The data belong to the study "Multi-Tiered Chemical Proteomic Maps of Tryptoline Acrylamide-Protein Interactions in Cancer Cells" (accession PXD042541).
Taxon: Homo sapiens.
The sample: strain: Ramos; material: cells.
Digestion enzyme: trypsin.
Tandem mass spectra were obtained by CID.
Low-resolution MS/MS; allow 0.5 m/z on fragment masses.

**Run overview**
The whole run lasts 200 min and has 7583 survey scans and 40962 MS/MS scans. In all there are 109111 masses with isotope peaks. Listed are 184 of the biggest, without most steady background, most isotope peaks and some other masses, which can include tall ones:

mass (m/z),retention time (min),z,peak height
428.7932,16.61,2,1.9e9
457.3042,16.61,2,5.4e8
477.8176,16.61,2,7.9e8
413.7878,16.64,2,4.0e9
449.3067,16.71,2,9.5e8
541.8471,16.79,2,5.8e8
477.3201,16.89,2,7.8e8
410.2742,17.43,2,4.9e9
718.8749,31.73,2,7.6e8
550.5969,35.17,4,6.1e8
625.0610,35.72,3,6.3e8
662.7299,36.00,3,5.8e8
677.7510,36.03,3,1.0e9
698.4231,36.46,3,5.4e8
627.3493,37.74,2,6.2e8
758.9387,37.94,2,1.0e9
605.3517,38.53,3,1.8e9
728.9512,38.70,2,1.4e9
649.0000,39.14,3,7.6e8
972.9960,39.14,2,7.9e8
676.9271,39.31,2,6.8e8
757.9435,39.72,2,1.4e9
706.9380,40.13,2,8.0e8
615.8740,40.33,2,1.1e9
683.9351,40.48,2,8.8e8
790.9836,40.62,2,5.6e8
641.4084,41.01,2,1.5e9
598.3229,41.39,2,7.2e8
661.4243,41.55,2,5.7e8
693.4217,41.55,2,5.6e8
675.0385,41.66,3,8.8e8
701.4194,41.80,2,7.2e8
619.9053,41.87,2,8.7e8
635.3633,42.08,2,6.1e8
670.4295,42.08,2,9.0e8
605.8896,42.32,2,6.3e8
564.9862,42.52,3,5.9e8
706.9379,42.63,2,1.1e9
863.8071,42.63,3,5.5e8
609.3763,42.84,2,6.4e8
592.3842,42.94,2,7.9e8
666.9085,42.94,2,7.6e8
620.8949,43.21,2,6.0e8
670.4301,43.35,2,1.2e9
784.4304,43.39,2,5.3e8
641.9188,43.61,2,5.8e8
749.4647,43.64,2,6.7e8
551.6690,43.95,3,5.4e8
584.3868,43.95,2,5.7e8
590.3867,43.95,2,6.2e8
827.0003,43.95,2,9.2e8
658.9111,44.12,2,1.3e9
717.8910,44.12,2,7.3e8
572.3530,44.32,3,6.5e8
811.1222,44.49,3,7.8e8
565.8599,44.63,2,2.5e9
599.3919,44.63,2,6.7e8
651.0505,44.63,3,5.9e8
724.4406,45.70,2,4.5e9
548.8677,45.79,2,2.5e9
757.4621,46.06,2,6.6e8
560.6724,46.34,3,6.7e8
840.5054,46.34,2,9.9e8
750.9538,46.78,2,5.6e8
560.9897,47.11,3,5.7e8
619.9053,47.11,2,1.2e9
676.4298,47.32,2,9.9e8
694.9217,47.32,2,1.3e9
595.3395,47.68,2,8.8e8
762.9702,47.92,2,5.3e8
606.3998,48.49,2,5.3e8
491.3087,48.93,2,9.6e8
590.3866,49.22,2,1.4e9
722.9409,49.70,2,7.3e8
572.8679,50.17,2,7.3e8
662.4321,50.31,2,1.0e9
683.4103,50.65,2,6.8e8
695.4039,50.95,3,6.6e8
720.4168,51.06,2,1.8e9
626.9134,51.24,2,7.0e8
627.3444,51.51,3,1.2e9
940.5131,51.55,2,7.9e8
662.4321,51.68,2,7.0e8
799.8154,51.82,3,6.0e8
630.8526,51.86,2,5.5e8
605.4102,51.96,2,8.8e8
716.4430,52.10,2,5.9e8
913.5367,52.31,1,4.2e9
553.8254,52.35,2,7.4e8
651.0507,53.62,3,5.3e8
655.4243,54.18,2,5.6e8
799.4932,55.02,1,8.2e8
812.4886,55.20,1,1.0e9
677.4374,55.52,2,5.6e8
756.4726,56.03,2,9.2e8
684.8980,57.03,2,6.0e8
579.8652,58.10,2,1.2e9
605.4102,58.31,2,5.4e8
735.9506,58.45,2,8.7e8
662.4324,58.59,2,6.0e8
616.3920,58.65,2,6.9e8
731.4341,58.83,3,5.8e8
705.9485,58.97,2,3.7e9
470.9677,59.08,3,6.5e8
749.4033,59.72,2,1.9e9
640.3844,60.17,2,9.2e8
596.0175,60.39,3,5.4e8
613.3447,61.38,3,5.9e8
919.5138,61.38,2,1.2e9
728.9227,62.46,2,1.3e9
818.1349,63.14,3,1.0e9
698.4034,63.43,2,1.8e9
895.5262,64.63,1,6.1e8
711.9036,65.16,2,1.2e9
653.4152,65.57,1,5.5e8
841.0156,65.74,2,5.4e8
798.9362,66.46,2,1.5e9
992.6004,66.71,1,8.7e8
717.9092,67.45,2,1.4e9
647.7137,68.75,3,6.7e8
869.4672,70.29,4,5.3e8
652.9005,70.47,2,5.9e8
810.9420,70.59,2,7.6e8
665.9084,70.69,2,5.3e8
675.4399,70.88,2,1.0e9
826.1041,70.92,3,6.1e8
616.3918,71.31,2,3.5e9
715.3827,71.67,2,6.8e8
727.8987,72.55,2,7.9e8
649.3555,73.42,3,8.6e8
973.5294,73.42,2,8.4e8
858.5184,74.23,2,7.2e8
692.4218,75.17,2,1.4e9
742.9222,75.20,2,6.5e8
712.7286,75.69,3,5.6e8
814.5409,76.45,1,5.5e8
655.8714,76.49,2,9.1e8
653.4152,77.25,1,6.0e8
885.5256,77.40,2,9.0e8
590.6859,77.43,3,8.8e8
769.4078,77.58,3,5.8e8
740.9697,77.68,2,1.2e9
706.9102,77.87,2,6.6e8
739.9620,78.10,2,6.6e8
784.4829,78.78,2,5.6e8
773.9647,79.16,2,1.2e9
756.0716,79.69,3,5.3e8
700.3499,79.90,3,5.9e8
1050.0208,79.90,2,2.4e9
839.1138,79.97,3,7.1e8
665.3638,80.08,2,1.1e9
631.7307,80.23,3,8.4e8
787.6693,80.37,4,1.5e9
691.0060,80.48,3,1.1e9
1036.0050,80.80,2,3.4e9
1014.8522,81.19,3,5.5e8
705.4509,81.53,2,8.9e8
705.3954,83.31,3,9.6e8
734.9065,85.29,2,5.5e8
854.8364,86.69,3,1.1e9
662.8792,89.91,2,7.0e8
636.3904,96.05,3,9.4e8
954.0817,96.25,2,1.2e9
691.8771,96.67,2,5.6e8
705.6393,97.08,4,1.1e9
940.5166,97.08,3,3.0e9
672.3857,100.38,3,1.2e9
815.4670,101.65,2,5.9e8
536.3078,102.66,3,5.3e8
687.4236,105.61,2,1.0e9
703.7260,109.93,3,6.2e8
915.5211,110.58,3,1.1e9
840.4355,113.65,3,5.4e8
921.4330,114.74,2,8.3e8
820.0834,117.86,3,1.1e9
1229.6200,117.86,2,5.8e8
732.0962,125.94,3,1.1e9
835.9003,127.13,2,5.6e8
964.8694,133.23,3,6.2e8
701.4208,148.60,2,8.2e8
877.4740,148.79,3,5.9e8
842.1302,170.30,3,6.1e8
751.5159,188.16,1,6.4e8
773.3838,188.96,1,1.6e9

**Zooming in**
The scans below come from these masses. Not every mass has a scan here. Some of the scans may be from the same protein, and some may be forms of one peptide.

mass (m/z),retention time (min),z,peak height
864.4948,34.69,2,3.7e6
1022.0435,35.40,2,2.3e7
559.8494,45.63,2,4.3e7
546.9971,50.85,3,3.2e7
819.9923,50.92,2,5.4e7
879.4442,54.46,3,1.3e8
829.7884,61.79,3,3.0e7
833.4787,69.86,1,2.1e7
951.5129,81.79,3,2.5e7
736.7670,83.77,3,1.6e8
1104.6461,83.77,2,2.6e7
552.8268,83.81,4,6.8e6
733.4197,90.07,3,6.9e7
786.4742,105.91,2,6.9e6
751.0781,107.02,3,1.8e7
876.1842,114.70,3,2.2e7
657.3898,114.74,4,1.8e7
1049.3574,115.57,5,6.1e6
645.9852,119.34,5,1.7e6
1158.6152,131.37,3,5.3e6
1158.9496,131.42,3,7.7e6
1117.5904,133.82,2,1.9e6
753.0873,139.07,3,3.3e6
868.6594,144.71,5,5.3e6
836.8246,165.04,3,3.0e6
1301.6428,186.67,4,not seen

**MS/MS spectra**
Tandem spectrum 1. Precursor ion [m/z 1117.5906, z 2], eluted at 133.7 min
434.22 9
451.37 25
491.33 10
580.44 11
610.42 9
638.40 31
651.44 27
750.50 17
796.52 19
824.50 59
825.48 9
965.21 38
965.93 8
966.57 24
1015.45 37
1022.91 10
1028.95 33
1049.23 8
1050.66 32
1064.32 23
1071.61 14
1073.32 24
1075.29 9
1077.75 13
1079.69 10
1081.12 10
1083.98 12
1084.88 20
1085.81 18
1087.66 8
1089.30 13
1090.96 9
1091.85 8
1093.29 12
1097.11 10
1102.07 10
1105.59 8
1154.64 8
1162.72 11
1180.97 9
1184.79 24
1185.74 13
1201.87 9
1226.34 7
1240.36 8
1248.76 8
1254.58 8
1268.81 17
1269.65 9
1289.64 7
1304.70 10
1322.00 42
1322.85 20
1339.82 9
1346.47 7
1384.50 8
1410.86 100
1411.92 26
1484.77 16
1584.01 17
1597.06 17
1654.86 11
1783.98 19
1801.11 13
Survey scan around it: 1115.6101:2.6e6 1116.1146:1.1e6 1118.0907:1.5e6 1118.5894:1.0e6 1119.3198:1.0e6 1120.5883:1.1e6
Best hit: (tmtpro)-EGFWPEAFSEVAEK(tmtpro)
P(correct): 99%
From: Probable RNA-binding protein EIF1AD (EIF1AD, Q8N9N8)
Matched peaks:
| m/z | ion |
|---|---|
| 434.22 | b1 |
| 451.37 | y1 |
| 491.33 | b2 |
| 580.44 | y2 |
| 610.42 | a3 |
| 638.40 | b3 |
| 651.44 | y3 |
| 750.50 | y4 |
| 796.52 | a4 |
| 824.50 | b4 |
| 825.48 | b4 isotope |
| 966.57 | y6 |
| 1050.66 | b6 |
| 1184.79 | y8 |
| 1185.74 | y8 isotope |
| 1268.81 | b8 |
| 1269.65 | b8 isotope |
| 1410.86 | y10 |
| 1411.92 | y10 isotope |
| 1484.77 | b10 |
| 1584.01 | b11 |
| 1597.06 | y11 |
| 1654.86 | b12 |
| 1783.98 | b13 |
| 1801.11 | y13 |

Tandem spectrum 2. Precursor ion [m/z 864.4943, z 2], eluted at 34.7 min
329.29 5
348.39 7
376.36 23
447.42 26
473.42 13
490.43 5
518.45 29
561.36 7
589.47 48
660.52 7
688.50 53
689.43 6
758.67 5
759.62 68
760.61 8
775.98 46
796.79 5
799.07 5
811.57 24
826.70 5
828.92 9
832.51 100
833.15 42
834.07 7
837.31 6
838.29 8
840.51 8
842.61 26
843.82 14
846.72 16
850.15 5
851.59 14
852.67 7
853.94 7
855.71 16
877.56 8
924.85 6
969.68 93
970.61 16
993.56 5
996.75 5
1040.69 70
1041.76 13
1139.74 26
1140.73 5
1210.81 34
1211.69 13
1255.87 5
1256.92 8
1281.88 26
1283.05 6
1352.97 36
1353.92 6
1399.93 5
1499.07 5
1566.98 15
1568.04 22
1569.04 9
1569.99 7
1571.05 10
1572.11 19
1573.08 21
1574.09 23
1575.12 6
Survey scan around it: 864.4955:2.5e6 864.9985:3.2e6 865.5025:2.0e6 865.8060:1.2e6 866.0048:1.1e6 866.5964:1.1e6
Best hit: (tmtpro)-AAAAVAPGGLQSTPGR
P(correct): 99%
From: PH domain leucine-rich repeat-containing protein phosphatase 1 (PHLPP1, O60346)
Matched peaks:
| m/z | ion |
|---|---|
| 329.29 | y3 |
| 348.39 | a1 |
| 376.36 | b1 |
| 447.42 | b2 |
| 490.43 | a3 |
| 518.45 | b3 |
| 589.47 | b4 |
| 660.52 | a5 |
| 688.50 | b5 |
| 689.43 | b5 isotope |
| 758.67 | y7 |
| 759.62 | b6 |
| 760.61 | b6 isotope |
| 855.71 | precursor-H2O++ |
| 969.68 | y10 |
| 1040.69 | y11 |
| 1041.76 | y11 isotope |
| 1139.74 | y12 |
| 1140.73 | y12 isotope |
| 1210.81 | y13 |
| 1211.69 | y13 isotope |
| 1281.88 | y14 or b12-NH3 |
| 1352.97 | y15 |
| 1353.92 | y15 isotope |
| 1399.93 | b13 |

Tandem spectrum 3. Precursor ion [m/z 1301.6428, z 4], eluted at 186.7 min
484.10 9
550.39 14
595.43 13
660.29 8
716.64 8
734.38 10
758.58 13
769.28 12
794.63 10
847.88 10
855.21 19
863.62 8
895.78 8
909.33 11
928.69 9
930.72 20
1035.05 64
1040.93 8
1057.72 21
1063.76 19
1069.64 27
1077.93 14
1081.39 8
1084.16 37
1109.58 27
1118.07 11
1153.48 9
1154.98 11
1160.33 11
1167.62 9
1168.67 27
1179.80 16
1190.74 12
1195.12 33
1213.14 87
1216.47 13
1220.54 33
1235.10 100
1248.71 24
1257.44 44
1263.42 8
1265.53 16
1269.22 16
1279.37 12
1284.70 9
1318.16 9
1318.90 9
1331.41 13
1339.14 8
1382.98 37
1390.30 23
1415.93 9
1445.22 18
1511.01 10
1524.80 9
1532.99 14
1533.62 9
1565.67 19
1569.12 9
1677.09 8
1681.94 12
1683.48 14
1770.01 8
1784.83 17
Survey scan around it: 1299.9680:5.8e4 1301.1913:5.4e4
Best hit: no peptide assigned

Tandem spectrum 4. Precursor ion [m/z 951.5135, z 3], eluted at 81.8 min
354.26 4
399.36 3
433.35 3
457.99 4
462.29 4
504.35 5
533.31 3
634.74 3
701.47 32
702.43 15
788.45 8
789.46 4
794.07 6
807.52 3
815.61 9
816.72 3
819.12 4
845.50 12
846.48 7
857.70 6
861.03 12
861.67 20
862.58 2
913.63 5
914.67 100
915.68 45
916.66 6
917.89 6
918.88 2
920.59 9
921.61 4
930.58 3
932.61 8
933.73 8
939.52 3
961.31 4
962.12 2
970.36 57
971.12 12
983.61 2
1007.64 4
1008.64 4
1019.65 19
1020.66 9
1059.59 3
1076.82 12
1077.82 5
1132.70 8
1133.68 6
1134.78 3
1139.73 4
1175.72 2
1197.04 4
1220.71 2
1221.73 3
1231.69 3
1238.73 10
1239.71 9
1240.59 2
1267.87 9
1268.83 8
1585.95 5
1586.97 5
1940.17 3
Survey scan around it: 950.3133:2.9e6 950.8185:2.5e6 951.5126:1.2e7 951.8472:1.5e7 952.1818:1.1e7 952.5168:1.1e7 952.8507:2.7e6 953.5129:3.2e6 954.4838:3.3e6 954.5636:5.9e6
Best hit: (tmtpro)-GAAPTLVPQQPEQVLSSGSPAASEAR
P(correct): 99%
From: Pro-interleukin-16 (IL16, Q14005)
Matched peaks:
| m/z | ion |
|---|---|
| 433.35 | b2 |
| 462.29 | y4 |
| 504.35 | b3 |
| 533.31 | y5 |
| 701.47 | y7 |
| 788.45 | y8 |
| 789.46 | y8 isotope |
| 815.61 | b6 |
| 816.72 | b6 isotope |
| 845.50 | y9 |
| 846.48 | y9 isotope |
| 857.70 | y17++ |
| 861.03 | b14++ |
| 914.67 | b7 |
| 915.68 | b7 isotope |
| 932.61 | y10 |
| 970.36 | y19++ |
| 1019.65 | y11 or y20++ |
| 1076.82 | b19++ |
| 1132.70 | y12 |
| 1133.68 | y12 isotope |
| 1139.73 | b9 |
| 1231.69 | y13 |
| 1267.87 | b10 |
| 1268.83 | b10 isotope |
| 1585.95 | y16 |
| 1586.97 | y16 isotope |

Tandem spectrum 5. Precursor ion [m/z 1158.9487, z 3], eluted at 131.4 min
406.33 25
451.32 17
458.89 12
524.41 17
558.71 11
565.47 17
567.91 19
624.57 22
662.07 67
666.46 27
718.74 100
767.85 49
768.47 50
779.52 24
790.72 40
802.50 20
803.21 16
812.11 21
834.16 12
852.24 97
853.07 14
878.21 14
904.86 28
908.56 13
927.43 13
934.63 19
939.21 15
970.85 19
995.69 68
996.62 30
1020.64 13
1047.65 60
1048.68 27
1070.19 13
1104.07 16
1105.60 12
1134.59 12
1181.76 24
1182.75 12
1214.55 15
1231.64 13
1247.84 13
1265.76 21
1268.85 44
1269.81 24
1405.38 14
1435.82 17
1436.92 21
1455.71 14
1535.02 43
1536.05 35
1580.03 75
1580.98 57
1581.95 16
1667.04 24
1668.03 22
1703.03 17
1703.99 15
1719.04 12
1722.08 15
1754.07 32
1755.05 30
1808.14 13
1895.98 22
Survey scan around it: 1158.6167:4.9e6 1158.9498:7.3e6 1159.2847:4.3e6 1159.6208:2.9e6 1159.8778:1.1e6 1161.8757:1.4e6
Best hit: unidentified

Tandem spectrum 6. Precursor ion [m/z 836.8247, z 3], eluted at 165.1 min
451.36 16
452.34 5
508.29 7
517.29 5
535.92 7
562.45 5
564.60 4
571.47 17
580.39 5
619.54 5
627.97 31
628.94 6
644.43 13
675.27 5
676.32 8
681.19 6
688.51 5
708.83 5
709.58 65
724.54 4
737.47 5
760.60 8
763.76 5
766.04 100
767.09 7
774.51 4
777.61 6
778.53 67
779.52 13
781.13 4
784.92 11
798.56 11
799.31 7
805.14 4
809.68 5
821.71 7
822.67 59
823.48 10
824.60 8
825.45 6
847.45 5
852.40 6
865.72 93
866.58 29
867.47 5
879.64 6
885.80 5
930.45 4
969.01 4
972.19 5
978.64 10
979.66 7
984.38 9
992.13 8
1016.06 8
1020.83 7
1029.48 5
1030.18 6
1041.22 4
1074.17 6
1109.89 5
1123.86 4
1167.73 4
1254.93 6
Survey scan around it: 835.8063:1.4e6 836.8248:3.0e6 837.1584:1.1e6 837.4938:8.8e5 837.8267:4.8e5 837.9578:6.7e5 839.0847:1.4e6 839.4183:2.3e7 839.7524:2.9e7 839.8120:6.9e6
Best hit: (tmtpro)-EPIPSLEAIYLLSPTEK(tmtpro)
P(correct): 99%
From: Syntaxin-binding protein 2 (STXBP2, Q15833)
Matched peaks:
| m/z | ion |
|---|---|
| 451.36 | y1 |
| 452.34 | y1 isotope |
| 571.47 | b8++ |
| 580.39 | y2 |
| 627.97 | y8++ or b9++ |
| 644.43 | b3 |
| 709.58 | b10++ |
| 766.04 | b11++ |
| 778.53 | y4 |
| 779.52 | y4 isotope |
| 784.92 | y11++ |
| 822.67 | b12++ |
| 865.72 | y5 or b13++ |
| 978.64 | y6 |
| 979.66 | y6 isotope |

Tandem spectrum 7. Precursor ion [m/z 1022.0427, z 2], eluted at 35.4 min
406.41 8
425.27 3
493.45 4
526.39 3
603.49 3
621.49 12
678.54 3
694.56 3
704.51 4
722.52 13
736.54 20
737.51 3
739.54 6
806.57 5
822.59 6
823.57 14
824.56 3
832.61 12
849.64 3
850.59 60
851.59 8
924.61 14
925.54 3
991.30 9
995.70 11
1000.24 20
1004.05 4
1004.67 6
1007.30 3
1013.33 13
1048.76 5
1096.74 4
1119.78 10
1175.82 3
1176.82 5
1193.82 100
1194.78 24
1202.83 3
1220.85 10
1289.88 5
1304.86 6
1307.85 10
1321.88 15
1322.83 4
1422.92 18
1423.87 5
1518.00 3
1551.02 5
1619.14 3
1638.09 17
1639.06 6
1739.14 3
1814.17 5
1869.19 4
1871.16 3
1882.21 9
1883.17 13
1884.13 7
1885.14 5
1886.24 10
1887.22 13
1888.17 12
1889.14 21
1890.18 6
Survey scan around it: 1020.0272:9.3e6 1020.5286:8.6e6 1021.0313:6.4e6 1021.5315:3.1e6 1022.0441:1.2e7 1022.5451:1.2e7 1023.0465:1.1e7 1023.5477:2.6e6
Best hit: (tmtpro)-TSQTQPTATSPLTSYR
P(correct): 99%
From: RAS protein activator like-3 (RASAL3, Q86YV0)
Matched peaks:
| m/z | ion |
|---|---|
| 406.41 | b1 |
| 425.27 | y3 |
| 493.45 | b2 |
| 526.39 | y4 |
| 603.49 | b3-H2O |
| 621.49 | b3 |
| 694.56 | a4 |
| 704.51 | b4-H2O |
| 722.52 | b4 |
| 736.54 | y6 |
| 737.51 | y6 isotope |
| 806.57 | y7-NH3 |
| 822.59 | a5 |
| 823.57 | y7 |
| 824.56 | y7 isotope |
| 832.61 | b5-H2O |
| 850.59 | b5 |
| 851.59 | b5 isotope |
| 924.61 | y8 |
| 925.54 | y8 isotope |
| 995.70 | y9 |
| 1013.33 | precursor-H2O++ |
| 1048.76 | b7 |
| 1096.74 | y10 |
| 1119.78 | b8 |
| 1175.82 | y11-H2O |
| 1176.82 | y11-NH3 |
| 1193.82 | y11 |
| 1194.78 | y11 isotope |
| 1202.83 | b9-H2O |
| 1220.85 | b9 |
| 1289.88 | b10-H2O |
| 1304.86 | y12-NH3 |
| 1307.85 | b10 |
| 1321.88 | y12 |
| 1322.83 | y12 isotope |
| 1422.92 | y13 |
| 1423.87 | y13 isotope |
| 1518.00 | b12 |
| 1551.02 | y14 |
| 1619.14 | b13 |
| 1638.09 | y15 |
| 1639.06 | y15 isotope |
| 1869.19 | b15 |

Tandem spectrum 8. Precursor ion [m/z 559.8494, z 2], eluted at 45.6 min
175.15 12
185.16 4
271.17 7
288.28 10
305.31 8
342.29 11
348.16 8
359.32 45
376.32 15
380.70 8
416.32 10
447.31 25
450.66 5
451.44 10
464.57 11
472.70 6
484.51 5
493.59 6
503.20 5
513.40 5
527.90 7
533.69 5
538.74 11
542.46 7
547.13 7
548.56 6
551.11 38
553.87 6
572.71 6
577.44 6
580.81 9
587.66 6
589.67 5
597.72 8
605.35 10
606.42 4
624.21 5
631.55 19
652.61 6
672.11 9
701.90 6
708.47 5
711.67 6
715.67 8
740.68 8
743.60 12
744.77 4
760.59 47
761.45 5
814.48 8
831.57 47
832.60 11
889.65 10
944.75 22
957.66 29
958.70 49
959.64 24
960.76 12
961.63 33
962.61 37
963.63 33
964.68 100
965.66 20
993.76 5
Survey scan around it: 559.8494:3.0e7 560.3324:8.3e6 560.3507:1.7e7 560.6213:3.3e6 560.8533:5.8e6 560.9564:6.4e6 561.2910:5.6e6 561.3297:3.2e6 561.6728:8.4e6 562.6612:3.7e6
Best hit: (tmtpro)-AALAEALR
P(correct): 99%
From: Echinoderm microtubule-associated protein-like 3 (EML3, Q32P44)
Matched peaks:
| m/z | ion |
|---|---|
| 175.15 | y1 |
| 288.28 | y2 |
| 342.29 | y3-NH3 |
| 359.32 | y3 |
| 376.32 | b1 |
| 447.31 | b2 |
| 551.11 | precursor-H2O++ |
| 631.55 | b4 |
| 743.60 | y7 |
| 744.77 | y7 isotope |
| 760.59 | b5 |
| 761.45 | b5 isotope |
| 831.57 | b6 |
| 832.60 | b6 isotope |
| 944.75 | b7 |

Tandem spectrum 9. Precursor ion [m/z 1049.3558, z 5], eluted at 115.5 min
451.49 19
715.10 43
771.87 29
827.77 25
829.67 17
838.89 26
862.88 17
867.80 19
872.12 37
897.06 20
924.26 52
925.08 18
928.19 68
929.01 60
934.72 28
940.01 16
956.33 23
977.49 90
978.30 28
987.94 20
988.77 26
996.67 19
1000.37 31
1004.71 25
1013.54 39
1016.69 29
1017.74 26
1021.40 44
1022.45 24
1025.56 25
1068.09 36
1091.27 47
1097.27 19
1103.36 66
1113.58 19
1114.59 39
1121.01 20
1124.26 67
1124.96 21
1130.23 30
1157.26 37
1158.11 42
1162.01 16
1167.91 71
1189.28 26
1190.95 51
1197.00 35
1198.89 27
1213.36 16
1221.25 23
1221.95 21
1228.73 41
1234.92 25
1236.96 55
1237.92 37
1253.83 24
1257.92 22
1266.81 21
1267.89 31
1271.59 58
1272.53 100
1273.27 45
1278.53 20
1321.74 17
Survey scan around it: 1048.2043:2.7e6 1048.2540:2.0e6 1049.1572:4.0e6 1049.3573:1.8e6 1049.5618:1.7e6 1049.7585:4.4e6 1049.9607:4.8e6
Best hit: (tmtpro)-EYTEGLTEAK(tmtpro)EDDDGDHSSLQSGQSVISLLSSEELK(tmtpro)K(tmtpro) with an M+1 precursor
P(correct): 65%
Other contenders: (tmtpro)-EYTEGLTEAK(tmtpro)EDDDGDHSSLQ(deam)SGQSVISLLSSEELK(tmtpro)K(tmtpro), 15%; other, 20%
From: Pro-interleukin-16 (IL16, Q14005), if the peptide is right
Matched peaks (best match):
| m/z | ion |
|---|---|
| 451.49 | y1 |
| 715.10 | y7++ |
| 897.06 | b19+++ |
| 928.19 | y11++ |
| 934.72 | b20+++ |
| 977.49 | b21+++ or y12++ |
| 987.94 | b12++ |
| 996.67 | y3 |
| 1013.54 | y23+++ |
| 1021.40 | y13++ |
| 1068.09 | b24+++ |
| 1103.36 | b14++ |
| 1157.26 | y16++ |
| 1167.91 | b27+++ |
| 1189.28 | b16++ |
| 1221.25 | y17++ |
| 1257.92 | b17++ |
| 1321.74 | y19++ |

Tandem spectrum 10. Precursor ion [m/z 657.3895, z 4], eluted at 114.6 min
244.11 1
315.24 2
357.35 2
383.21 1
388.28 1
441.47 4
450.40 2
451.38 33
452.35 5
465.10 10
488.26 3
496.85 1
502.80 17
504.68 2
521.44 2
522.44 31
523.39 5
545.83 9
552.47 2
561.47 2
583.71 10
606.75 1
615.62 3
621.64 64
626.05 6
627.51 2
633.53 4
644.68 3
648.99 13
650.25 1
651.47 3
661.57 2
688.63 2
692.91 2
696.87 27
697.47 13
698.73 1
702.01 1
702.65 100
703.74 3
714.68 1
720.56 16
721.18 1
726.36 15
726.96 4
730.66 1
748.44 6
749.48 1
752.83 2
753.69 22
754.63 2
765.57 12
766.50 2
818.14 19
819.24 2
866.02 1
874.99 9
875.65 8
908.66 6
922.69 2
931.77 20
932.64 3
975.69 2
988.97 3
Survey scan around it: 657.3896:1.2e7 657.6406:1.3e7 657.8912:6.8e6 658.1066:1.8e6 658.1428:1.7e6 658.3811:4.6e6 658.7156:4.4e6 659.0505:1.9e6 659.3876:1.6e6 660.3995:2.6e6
Best hit: (tmtpro)-K(tmtpro)AEALEAAIENLNEAK(tmtpro)
P(correct): 99%
From: Anaphase-promoting complex subunit 5 (ANAPC5, Q9UJX4)
Matched peaks:
| m/z | ion |
|---|---|
| 451.38 | y1 |
| 452.35 | y1 isotope |
| 522.44 | y2 |
| 523.39 | y2 isotope |
| 626.05 | b6++ |
| 633.53 | y3-H2O |
| 651.47 | y3 |
| 696.87 | b8++ |
| 748.44 | y4-NH3 |
| 749.48 | y4-NH3 isotope |
| 753.69 | y11++ or b9++ |
| 765.57 | y4 |
| 766.50 | y4 isotope |
| 818.14 | b10++ |
| 874.99 | b11++ |
| 931.77 | b12++ |
| 988.97 | b13++ |

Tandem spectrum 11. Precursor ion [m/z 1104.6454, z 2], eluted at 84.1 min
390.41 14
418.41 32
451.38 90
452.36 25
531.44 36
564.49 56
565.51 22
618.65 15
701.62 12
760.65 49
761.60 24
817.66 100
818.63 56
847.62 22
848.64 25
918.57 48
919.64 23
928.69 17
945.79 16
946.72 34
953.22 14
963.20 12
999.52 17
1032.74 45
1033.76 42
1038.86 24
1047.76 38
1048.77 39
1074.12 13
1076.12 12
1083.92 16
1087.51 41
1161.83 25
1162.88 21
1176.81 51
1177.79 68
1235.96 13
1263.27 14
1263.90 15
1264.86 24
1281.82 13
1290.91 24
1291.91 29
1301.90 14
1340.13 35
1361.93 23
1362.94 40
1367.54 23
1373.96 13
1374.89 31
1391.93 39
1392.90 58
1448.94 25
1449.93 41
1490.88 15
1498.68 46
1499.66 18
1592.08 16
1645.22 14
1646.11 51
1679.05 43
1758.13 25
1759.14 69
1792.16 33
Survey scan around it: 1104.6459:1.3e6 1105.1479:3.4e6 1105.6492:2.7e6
Best hit: (tmtpro)-LLSTQAEESQGPVLK(tmtpro)
P(correct): 99%
From: Pro-interleukin-16 (IL16, Q14005)
Matched peaks:
| m/z | ion |
|---|---|
| 390.41 | a1 |
| 418.41 | b1 |
| 451.38 | y1 |
| 452.36 | y1 isotope |
| 531.44 | b2 |
| 564.49 | y2 |
| 565.51 | y2 isotope |
| 618.65 | b3 |
| 701.62 | b4-H2O |
| 760.65 | y4 |
| 761.60 | y4 isotope |
| 817.66 | y5 |
| 818.63 | y5 isotope |
| 847.62 | b5 |
| 918.57 | b6 |
| 919.64 | b6 isotope |
| 928.69 | y6-NH3 |
| 945.79 | y6 |
| 1032.74 | y7 |
| 1047.76 | b7 |
| 1161.83 | y8 |
| 1162.88 | y8 isotope |
| 1176.81 | b8 |
| 1263.90 | b9 |
| 1290.91 | y9 |
| 1361.93 | y10 |
| 1391.93 | b10 |
| 1448.94 | b11 |
| 1758.13 | b14 |

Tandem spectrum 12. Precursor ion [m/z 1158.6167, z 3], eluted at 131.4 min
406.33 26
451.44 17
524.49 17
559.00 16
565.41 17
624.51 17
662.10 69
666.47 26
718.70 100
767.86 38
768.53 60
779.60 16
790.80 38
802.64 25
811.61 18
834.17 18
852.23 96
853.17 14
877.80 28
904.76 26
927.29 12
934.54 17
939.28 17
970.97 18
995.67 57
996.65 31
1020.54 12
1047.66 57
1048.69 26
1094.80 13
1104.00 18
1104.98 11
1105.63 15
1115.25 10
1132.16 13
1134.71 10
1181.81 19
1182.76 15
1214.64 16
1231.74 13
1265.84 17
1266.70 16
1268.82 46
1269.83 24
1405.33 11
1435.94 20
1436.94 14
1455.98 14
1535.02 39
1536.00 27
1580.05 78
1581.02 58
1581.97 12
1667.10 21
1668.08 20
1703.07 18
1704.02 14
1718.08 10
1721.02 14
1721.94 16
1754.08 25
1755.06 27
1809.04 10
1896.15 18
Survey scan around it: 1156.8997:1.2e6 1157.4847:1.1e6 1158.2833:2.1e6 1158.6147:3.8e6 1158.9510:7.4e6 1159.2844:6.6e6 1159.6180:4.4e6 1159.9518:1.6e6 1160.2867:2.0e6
Best hit: (tmtpro)-TPGESSAISMGIVSVSSPDVSSVSELTNK(tmtpro)
P(correct): 99%
From: E3 ubiquitin-protein ligase HECTD1 (HECTD1, Q9ULT8)
Matched peaks:
| m/z | ion |
|---|---|
| 406.33 | b1 |
| 451.44 | y1 |
| 524.49 | b8++ |
| 565.41 | y2 |
| 662.10 | b11++ |
| 666.47 | y3 |
| 718.70 | b12++ |
| 779.60 | y4 |
| 790.80 | y12++ |
| 802.64 | b14-H2O++ |
| 811.61 | b14++ |
| 834.17 | y13++ |
| 852.23 | b15-H2O++ |
| 877.80 | y14++ |
| 904.76 | b16++ |
| 927.29 | y15++ |
| 934.54 | b7 |
| 939.28 | b17-H2O++ |
| 970.97 | y16++ |
| 995.67 | y6 |
| 1020.54 | y17++ |
| 1047.66 | b8 |
| 1048.69 | b8 isotope |
| 1094.80 | y7 |
| 1104.00 | b20++ |
| 1134.71 | b9 |
| 1181.81 | y8 |
| 1182.76 | y8 isotope |
| 1265.84 | b10 |
| 1266.70 | b10 isotope |
| 1268.82 | y9 |
| 1269.83 | y9 isotope |
| 1435.94 | b12 |
| 1436.94 | b12 isotope |
| 1535.02 | y28++ |
| 1580.05 | y12 |
| 1581.02 | y12 isotope |
| 1667.10 | y13 |
| 1668.08 | y13 isotope |
| 1721.02 | b15 |
| 1721.94 | b15 isotope |
| 1754.08 | y14 |
| 1755.06 | y14 isotope |

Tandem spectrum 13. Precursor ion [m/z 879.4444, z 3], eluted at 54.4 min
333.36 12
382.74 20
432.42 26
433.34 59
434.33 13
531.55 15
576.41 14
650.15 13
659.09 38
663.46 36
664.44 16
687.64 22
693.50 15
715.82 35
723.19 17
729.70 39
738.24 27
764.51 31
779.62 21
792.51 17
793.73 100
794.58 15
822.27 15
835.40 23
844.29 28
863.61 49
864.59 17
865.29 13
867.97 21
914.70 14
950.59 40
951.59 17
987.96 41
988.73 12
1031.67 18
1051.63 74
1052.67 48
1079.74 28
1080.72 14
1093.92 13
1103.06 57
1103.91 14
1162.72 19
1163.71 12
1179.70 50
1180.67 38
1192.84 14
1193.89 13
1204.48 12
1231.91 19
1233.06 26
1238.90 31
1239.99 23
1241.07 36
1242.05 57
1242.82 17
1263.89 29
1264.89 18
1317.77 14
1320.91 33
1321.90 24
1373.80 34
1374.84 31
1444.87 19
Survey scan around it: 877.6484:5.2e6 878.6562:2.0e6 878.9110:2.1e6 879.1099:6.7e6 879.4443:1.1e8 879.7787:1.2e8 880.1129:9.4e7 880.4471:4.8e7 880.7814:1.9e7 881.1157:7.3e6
Best hit: (tmtpro)-QPYAVSELAGHQTSAESWGTGR
P(correct): 99%
From: Large ribosomal subunit protein uL4 (RPL4, P36578)
Matched peaks:
| m/z | ion |
|---|---|
| 333.36 | y3 |
| 432.42 | y8++ or b5++ |
| 433.34 | b1 |
| 434.33 | b1 isotope |
| 576.41 | y5 |
| 659.09 | y12++ |
| 663.46 | y6 |
| 664.44 | y6 isotope |
| 687.64 | y13++ |
| 693.50 | b3 |
| 723.19 | y14++ |
| 729.70 | b11++ |
| 764.51 | b4 |
| 779.62 | y15++ |
| 792.51 | y7 |
| 793.73 | b12++ |
| 844.29 | b13++ or y16++ |
| 863.61 | b5 or y8 |
| 950.59 | y9 |
| 951.59 | y9 isotope |
| 987.96 | b16++ |
| 1051.63 | y10 |
| 1052.67 | y10 isotope |
| 1079.74 | b7 |
| 1080.72 | b7 isotope |
| 1179.70 | y11 |
| 1180.67 | y11 isotope |
| 1192.84 | b8 |
| 1231.91 | b21++ |
| 1263.89 | b9 |
| 1264.89 | b9 isotope |
| 1320.91 | b10 |
| 1321.90 | b10 isotope |
| 1373.80 | y13 |
| 1374.84 | y13 isotope |
| 1444.87 | y14 |

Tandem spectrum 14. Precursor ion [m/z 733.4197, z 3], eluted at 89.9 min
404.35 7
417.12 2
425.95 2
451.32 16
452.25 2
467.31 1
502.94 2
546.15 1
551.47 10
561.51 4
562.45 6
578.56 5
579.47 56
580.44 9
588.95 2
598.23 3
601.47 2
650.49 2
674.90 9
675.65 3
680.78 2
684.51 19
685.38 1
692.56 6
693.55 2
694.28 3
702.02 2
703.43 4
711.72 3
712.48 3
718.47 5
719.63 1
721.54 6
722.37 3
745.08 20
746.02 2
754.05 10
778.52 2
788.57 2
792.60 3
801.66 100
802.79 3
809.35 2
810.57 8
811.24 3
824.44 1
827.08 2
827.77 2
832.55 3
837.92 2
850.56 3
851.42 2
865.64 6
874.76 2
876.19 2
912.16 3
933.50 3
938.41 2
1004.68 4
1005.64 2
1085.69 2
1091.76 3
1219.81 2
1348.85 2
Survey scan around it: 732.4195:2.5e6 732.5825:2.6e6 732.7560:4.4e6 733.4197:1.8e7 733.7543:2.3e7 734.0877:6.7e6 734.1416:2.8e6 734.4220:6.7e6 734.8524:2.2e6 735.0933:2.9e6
Best hit: (tmtpro)-VFPN(deam)GLASQEGTIQK(tmtpro)
P(correct): 95%
From: Pro-interleukin-16 (IL16, Q14005)
Matched peaks:
| m/z | ion |
|---|---|
| 404.35 | b1 |
| 451.32 | y1 |
| 452.25 | y1 isotope |
| 502.94 | b7++ |
| 551.47 | b2 |
| 561.51 | y2-H2O |
| 562.45 | y2-NH3 |
| 579.47 | y2 |
| 580.44 | y2 isotope |
| 674.90 | b10++ |
| 692.56 | y3 |
| 693.55 | y3 isotope |
| 703.43 | b11++ |
| 718.47 | y11++ |
| 745.08 | b12-H2O++ |
| 754.05 | b12++ |
| 801.66 | b13-H2O++ |
| 810.57 | b13++ |
| 832.55 | y5-H2O |
| 850.56 | y5 |
| 851.42 | y5 isotope |
| 865.64 | b14-H2O++ |
| 874.76 | b14++ |
| 933.50 | b6 |
| 1004.68 | b7 |
| 1005.64 | b7 isotope |
| 1091.76 | b8 |

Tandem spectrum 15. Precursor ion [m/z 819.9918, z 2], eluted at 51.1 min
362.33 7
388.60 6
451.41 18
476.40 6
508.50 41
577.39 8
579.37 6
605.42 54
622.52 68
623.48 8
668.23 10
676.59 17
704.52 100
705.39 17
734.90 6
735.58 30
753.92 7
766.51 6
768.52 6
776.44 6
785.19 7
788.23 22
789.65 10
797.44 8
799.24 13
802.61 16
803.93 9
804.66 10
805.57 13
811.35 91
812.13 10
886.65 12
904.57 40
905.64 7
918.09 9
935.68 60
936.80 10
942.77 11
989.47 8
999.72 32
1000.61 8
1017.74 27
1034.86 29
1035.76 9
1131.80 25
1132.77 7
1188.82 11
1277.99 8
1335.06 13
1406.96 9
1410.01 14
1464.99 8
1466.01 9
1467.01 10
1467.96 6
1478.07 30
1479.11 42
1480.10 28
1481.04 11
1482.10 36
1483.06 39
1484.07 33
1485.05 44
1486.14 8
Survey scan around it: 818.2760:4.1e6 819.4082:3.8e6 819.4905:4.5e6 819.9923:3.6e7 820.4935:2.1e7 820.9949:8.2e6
Best hit: (tmtpro)-GNEVLSINGK(tmtpro)
P(correct): 99%
From: Pro-interleukin-16 (IL16, Q14005)
Matched peaks:
| m/z | ion |
|---|---|
| 362.33 | b1 |
| 451.41 | y1 |
| 476.40 | b2 |
| 508.50 | y2 |
| 577.39 | a3 |
| 605.42 | b3 |
| 622.52 | y3 |
| 623.48 | y3 isotope |
| 676.59 | a4 |
| 704.52 | b4 |
| 705.39 | b4 isotope |
| 735.58 | y4 |
| 789.65 | a5 |
| 804.66 | y5-H2O |
| 805.57 | y5-NH3 |
| 811.35 | precursor-H2O++ |
| 886.65 | b6-H2O |
| 904.57 | b6 |
| 905.64 | b6 isotope |
| 935.68 | y6 |
| 936.80 | y6 isotope |
| 999.72 | b7-H2O |
| 1017.74 | b7 |
| 1034.86 | y7 |
| 1035.76 | y7 isotope |
| 1131.80 | b8 |
| 1132.77 | b8 isotope |
| 1188.82 | b9 |
| 1277.99 | y9 |

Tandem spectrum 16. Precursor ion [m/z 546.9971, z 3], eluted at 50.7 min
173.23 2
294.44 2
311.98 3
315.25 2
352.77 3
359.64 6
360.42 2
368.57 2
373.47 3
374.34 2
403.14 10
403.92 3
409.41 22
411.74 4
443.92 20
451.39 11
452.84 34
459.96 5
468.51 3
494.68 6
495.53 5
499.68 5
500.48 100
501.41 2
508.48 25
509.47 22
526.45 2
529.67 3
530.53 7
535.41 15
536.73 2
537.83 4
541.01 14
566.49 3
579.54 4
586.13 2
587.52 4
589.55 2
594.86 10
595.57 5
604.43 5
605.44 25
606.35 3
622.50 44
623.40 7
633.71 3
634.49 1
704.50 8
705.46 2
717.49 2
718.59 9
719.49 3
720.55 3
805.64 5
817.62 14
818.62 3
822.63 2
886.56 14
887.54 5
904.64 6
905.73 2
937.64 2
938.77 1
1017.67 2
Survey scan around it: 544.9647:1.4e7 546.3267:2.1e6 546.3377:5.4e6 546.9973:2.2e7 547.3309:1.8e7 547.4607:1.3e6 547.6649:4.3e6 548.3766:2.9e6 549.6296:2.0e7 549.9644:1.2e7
The same neutral mass as scan 15, in a different charge state and at about the same time. Recurring here: that scan's b3, b4, b6, b7, y1, y2 and y3.
Best hit: (tmtpro)-GNEVLSINGK(tmtpro)
P(correct): 99%
From: Pro-interleukin-16 (IL16, Q14005)
Matched peaks:
| m/z | ion |
|---|---|
| 311.98 | y3++ |
| 409.41 | b5++ |
| 443.92 | b6-H2O++ |
| 451.39 | y1 |
| 452.84 | b6++ |
| 468.51 | y6++ |
| 500.48 | b7-H2O++ |
| 508.48 | y2 |
| 541.01 | precursor-H2O+++ |
| 566.49 | b8++ |
| 594.86 | b9++ |
| 604.43 | y3-H2O |
| 605.44 | b3 |
| 606.35 | b3 isotope |
| 622.50 | y3 |
| 623.40 | y3 isotope |
| 704.50 | b4 |
| 705.46 | b4 isotope |
| 718.59 | y4-NH3 |
| 719.49 | y4-NH3 isotope |
| 817.62 | b5 |
| 818.62 | b5 isotope |
| 822.63 | y5 |
| 886.56 | b6-H2O |
| 904.64 | b6 |
| 905.73 | b6 isotope |
| 1017.67 | b7 |

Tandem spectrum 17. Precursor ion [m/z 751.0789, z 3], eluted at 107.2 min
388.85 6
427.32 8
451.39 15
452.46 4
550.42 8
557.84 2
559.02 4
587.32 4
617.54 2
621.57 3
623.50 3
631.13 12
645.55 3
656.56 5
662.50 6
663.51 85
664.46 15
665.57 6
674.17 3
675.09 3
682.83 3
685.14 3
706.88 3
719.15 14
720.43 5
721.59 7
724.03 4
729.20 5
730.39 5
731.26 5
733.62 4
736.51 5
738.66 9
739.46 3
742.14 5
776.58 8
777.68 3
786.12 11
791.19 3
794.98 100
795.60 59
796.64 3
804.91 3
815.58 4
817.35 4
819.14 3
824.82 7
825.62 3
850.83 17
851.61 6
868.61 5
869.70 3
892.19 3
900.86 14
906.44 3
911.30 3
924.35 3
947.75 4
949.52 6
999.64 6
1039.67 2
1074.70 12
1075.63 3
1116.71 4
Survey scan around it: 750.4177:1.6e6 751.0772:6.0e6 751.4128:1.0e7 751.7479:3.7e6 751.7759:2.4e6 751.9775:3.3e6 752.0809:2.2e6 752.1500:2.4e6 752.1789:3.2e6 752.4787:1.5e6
Best hit: (tmtpro)-ISSFETFGSSQLPDK(tmtpro)
P(correct): 99%
From: Pro-interleukin-16 (IL16, Q14005)
Matched peaks:
| m/z | ion |
|---|---|
| 451.39 | y1 |
| 452.46 | y1 isotope |
| 631.13 | b9++ |
| 663.51 | y3 |
| 664.46 | y3 isotope |
| 738.66 | b11++ |
| 776.58 | y4 |
| 777.68 | y4 isotope |
| 786.12 | b12-H2O++ |
| 794.98 | b12++ |
| 868.61 | b5 |
| 869.70 | b5 isotope |
| 900.86 | b14++ |
| 1116.71 | b7 |

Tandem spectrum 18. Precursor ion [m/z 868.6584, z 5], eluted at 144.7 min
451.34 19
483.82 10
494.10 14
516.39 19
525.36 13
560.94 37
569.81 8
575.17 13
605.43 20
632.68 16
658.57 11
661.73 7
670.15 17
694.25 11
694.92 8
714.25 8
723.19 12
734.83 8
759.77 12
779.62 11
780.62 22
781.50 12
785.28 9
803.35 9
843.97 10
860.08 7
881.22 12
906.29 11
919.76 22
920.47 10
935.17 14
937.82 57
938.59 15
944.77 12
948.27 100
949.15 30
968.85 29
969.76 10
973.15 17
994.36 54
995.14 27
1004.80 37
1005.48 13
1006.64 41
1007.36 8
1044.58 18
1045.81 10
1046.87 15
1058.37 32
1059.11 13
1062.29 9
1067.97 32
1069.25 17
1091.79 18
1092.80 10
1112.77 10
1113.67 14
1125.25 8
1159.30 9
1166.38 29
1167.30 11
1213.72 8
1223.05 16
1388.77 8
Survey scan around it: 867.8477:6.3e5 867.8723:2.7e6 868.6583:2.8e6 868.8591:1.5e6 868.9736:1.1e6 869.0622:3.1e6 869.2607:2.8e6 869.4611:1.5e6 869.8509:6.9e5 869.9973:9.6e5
Best hit: (tmtpro)-LTC(cam)ADTTAALLTSHLLQSEIGDYDETLDREHLK(tmtpro) with an M+1 precursor
P(correct): 95%
Other contenders: (tmtpro)-LTC(cam)ADTTAALLTSHLLQ(deam)SEIGDYDETLDREHLK(tmtpro), 5%
From: FERM, ARHGEF and pleckstrin domain-containing protein 2 (FARP2, O94887)
Matched peaks (best match):
| m/z | ion |
|---|---|
| 451.34 | y1 |
| 494.10 | y5++ |
| 569.81 | b8++ |
| 658.57 | y8++ |
| 723.19 | y9++ |
| 780.62 | y10++ |
| 860.08 | y19+++ |
| 881.22 | b14++ |
| 919.76 | y12++ |
| 937.82 | b15++ |
| 948.27 | y13++ |
| 994.36 | b16++ |
| 1004.80 | y14++ |
| 1006.64 | y23+++ |
| 1058.37 | b17++ |
| 1067.97 | y25+++ |
| 1069.25 | y15++ |
| 1112.77 | y16++ |
| 1125.25 | y27+++ |
| 1166.38 | b19++ |
| 1223.05 | b20++ |

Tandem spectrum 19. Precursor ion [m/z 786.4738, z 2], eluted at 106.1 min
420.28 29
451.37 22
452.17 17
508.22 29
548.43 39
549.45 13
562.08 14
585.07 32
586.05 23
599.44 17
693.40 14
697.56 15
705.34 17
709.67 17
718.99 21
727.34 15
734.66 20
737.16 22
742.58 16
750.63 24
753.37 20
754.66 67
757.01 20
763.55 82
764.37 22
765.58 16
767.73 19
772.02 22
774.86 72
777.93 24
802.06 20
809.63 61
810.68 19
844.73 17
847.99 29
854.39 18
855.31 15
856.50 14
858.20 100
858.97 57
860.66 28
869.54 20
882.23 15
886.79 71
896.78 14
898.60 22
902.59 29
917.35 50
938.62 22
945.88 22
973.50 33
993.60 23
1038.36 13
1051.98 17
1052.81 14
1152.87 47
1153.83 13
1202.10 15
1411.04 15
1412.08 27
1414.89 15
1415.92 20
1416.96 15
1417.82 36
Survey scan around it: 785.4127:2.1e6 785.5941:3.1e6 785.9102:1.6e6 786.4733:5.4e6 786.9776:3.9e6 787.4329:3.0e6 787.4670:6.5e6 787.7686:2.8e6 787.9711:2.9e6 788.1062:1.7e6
Best hit: (tmtpro)-DTLEPLPTILR
P(correct): 98%
From: RAS protein activator like-3 (RASAL3, Q86YV0)
Matched peaks:
| m/z | ion |
|---|---|
| 420.28 | b1 |
| 599.44 | y5 |
| 763.55 | b4 |
| 764.37 | b4 isotope |
| 809.63 | y7 |
| 810.68 | y7 isotope |
| 860.66 | b5 |
| 938.62 | y8 |
| 973.50 | b6 |
| 1051.98 | y9 |
| 1052.81 | y9 isotope |
| 1152.87 | y10 |

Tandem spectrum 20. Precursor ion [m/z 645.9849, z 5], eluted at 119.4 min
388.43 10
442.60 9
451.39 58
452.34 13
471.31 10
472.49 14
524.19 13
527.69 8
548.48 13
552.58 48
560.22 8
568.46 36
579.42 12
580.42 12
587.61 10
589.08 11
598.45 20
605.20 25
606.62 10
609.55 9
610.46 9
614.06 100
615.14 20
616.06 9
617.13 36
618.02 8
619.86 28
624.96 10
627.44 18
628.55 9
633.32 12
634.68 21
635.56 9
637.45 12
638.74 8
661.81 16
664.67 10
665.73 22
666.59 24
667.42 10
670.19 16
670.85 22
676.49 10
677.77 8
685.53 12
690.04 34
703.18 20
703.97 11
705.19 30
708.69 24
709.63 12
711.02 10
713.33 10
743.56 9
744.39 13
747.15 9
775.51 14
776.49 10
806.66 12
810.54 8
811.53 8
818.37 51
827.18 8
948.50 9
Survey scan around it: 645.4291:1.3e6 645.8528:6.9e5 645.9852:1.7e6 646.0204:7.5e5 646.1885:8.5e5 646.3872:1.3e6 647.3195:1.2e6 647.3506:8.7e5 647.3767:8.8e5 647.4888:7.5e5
Best hit: IEEVPELPLVVEDK(tmtpro)VEGYK(tmtpro)K(tmtpro)
P(correct): 99%
From: Large ribosomal subunit protein uL4 (RPL4, P36578)
Matched peaks:
| m/z | ion |
|---|---|
| 451.39 | y1 |
| 452.34 | y1 isotope |
| 471.31 | b4 |
| 552.58 | y4++ |
| 560.22 | b10++ |
| 568.46 | b5 |
| 617.13 | y5++ |
| 810.54 | b7 |

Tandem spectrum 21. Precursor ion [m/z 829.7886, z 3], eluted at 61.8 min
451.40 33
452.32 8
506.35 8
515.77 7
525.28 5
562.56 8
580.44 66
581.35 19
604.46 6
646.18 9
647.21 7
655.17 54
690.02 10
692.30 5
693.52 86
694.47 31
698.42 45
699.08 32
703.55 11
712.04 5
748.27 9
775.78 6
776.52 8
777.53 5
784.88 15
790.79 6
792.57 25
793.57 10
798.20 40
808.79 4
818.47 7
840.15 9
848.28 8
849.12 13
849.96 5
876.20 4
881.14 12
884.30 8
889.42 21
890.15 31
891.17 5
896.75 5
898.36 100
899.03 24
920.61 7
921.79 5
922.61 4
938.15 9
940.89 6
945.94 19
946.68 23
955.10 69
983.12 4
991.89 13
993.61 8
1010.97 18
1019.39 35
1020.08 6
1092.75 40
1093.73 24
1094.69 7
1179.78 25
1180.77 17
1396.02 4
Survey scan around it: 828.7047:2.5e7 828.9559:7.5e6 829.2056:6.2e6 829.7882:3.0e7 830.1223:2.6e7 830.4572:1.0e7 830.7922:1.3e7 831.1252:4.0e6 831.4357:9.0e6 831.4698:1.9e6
Best hit: LGHVVMGNNAVSPYQQVIEK(tmtpro)
P(correct): 99%
From: Eukaryotic translation initiation factor 3 subunit E (EIF3E, P60228)
Matched peaks:
| m/z | ion |
|---|---|
| 451.40 | y1 |
| 452.32 | y1 isotope |
| 506.35 | b5 |
| 580.44 | y2 |
| 581.35 | y2 isotope |
| 655.17 | y8++ |
| 693.52 | y3 |
| 698.42 | y9++ |
| 748.27 | y10++ |
| 784.88 | b15++ |
| 792.57 | y4 |
| 793.57 | y4 isotope |
| 898.36 | b17++ |
| 920.61 | y5 |
| 991.89 | y15++ |
| 993.61 | b10 |
| 1019.39 | b19++ |
| 1092.75 | b11 |
| 1093.73 | b11 isotope |
| 1179.78 | b12 |
| 1180.77 | b12 isotope |

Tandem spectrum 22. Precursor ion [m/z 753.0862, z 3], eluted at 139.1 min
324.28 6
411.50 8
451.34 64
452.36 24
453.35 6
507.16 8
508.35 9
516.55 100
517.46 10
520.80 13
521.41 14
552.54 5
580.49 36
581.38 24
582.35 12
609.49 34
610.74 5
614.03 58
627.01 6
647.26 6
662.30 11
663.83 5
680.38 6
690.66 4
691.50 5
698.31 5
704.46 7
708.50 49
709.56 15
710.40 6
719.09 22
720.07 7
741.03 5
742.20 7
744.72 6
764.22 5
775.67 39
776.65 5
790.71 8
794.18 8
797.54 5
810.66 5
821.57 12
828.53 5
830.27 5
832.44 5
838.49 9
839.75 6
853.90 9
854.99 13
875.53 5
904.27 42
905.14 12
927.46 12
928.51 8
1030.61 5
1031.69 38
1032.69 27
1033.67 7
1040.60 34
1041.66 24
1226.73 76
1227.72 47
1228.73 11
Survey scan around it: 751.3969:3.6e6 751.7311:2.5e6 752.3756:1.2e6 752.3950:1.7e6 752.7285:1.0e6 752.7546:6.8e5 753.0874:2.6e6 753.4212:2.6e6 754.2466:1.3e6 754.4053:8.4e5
Best hit: (tmtpro)-GTADDYLWPLIQEK(tmtpro)
P(correct): 99%
From: SWI/SNF-related matrix-associated actin-dependent regulator of chromatin subfamily A-like protein 1 (SMARCAL1, Q9NZC9)
Matched peaks:
| m/z | ion |
|---|---|
| 411.50 | y4++ |
| 451.34 | y1 |
| 452.36 | y1 isotope |
| 516.55 | y6++ |
| 520.80 | b7++ |
| 580.49 | y2 |
| 609.49 | y7++ |
| 614.03 | b8++ |
| 662.30 | b9++ |
| 691.50 | y3-NH3 |
| 708.50 | y3 |
| 709.56 | y3 isotope |
| 719.09 | b10++ |
| 775.67 | b11++ |
| 821.57 | y4 |
| 839.75 | b12++ |
| 904.27 | b13++ |
| 927.46 | b6 |
| 928.51 | b6 isotope |
| 1031.69 | y6 |
| 1032.69 | y6 isotope |
| 1040.60 | b7 |
| 1041.66 | b7 isotope |
| 1226.73 | b8 |
| 1227.72 | b8 isotope |

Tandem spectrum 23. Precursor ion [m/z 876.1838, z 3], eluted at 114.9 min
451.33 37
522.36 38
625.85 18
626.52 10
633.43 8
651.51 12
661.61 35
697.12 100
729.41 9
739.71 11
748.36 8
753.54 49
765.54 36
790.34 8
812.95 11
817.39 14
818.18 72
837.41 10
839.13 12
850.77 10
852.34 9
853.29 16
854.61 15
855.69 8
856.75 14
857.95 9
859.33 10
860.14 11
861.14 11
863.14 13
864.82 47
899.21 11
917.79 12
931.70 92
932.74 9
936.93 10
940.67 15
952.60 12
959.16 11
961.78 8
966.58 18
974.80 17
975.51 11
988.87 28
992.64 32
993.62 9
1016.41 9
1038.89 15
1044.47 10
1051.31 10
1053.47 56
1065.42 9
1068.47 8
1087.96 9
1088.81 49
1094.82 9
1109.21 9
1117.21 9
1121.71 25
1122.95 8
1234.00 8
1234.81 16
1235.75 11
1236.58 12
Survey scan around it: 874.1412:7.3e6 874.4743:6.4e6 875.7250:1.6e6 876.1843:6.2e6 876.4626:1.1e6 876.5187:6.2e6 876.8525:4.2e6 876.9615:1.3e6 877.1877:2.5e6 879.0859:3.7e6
The same neutral mass as scan 10, at another charge and at about the same time. Recurring here: that scan's b8++, b10++, b12++, b13++, y1, y2, y3 and y4.
Best hit: (tmtpro)-K(tmtpro)AEALEAAIENLNEAK(tmtpro)
P(correct): 99%
From: Anaphase-promoting complex subunit 5 (ANAPC5, Q9UJX4)
Matched peaks:
| m/z | ion |
|---|---|
| 451.33 | y1 |
| 522.36 | y2 |
| 633.43 | y3-H2O |
| 651.51 | y3 |
| 661.61 | b7++ |
| 697.12 | b8++ |
| 753.54 | y11++ or b9++ |
| 765.54 | y4 |
| 818.18 | b10++ |
| 931.70 | b12++ |
| 988.87 | b13++ |
| 992.64 | y6 |
| 993.62 | y6 isotope |
| 1053.47 | b14++ |
| 1088.81 | b15++ |
| 1121.71 | y7 |
| 1234.81 | y8 |
| 1235.75 | y8 isotope |

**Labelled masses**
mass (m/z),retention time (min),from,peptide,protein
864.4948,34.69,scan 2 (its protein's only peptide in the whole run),(tmtpro)-AAAAVAPGGLQSTPGR,PHLPP1 (rests on one peptide)
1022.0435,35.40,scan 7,(tmtpro)-TSQTQPTATSPLTSYR,RASAL3
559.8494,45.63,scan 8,(tmtpro)-AALAEALR,EML3
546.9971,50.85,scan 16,(tmtpro)-GNEVLSINGK(tmtpro),IL16
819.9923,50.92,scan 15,(tmtpro)-GNEVLSINGK(tmtpro),IL16
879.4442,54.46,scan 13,(tmtpro)-QPYAVSELAGHQTSAESWGTGR,RPL4
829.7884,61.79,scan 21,LGHVVMGNNAVSPYQQVIEK(tmtpro),EIF3E
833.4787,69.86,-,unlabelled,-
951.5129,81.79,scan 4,(tmtpro)-GAAPTLVPQQPEQVLSSGSPAASEAR,IL16
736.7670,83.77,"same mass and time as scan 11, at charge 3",(tmtpro)-LLSTQAEESQGPVLK(tmtpro),IL16
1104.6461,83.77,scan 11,(tmtpro)-LLSTQAEESQGPVLK(tmtpro),IL16
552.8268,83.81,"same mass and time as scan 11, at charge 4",(tmtpro)-LLSTQAEESQGPVLK(tmtpro),IL16
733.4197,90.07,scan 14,(tmtpro)-VFPN(deam)GLASQEGTIQK(tmtpro),IL16
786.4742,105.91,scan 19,(tmtpro)-DTLEPLPTILR,RASAL3
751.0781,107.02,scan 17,(tmtpro)-ISSFETFGSSQLPDK(tmtpro),IL16
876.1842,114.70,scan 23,(tmtpro)-K(tmtpro)AEALEAAIENLNEAK(tmtpro),ANAPC5
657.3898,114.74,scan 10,(tmtpro)-K(tmtpro)AEALEAAIENLNEAK(tmtpro),ANAPC5
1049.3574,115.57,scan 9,(tmtpro)-EYTEGLTEAK(tmtpro)EDDDGDHSSLQSGQSVISLLSSEELK(tmtpro)K(tmtpro) with an M+1 precursor (uncertain),"IL16, if the peptide is right"
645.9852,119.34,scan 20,IEEVPELPLVVEDK(tmtpro)VEGYK(tmtpro)K(tmtpro),RPL4
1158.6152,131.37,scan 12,(tmtpro)-TPGESSAISMGIVSVSSPDVSSVSELTNK(tmtpro),HECTD1
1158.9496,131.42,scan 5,unlabelled,-
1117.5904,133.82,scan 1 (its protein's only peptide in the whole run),(tmtpro)-EGFWPEAFSEVAEK(tmtpro),EIF1AD (rests on one peptide)
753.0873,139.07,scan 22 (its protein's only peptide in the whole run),(tmtpro)-GTADDYLWPLIQEK(tmtpro),SMARCAL1 (rests on one peptide)
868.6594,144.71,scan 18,(tmtpro)-LTC(cam)ADTTAALLTSHLLQSEIGDYDETLDREHLK(tmtpro) with an M+1 precursor,FARP2
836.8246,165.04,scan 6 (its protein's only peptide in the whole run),(tmtpro)-EPIPSLEAIYLLSPTEK(tmtpro),STXBP2 (rests on one peptide)
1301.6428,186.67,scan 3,unlabelled,-

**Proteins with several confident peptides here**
- Scans 4, 11, 14, 15, 16 and 17: 5 peptides of Pro-interleukin-16 (IL16, Q14005). These scans cover residues 843-857, 890-915, 944-958 and 1144-1168 of its 1332 residues. Scan 9 may belong here too.
- Scans 7 and 19: 2 peptides of RAS protein activator like-3 (RASAL3, Q86YV0). These scans cover residues 9-24 and 724-734 of its 1011 residues.
- Scans 13 and 20: 2 peptides of Large ribosomal subunit protein uL4 (RPL4, P36578). These scans cover residues 50-71 and 144-163 of its 427 residues.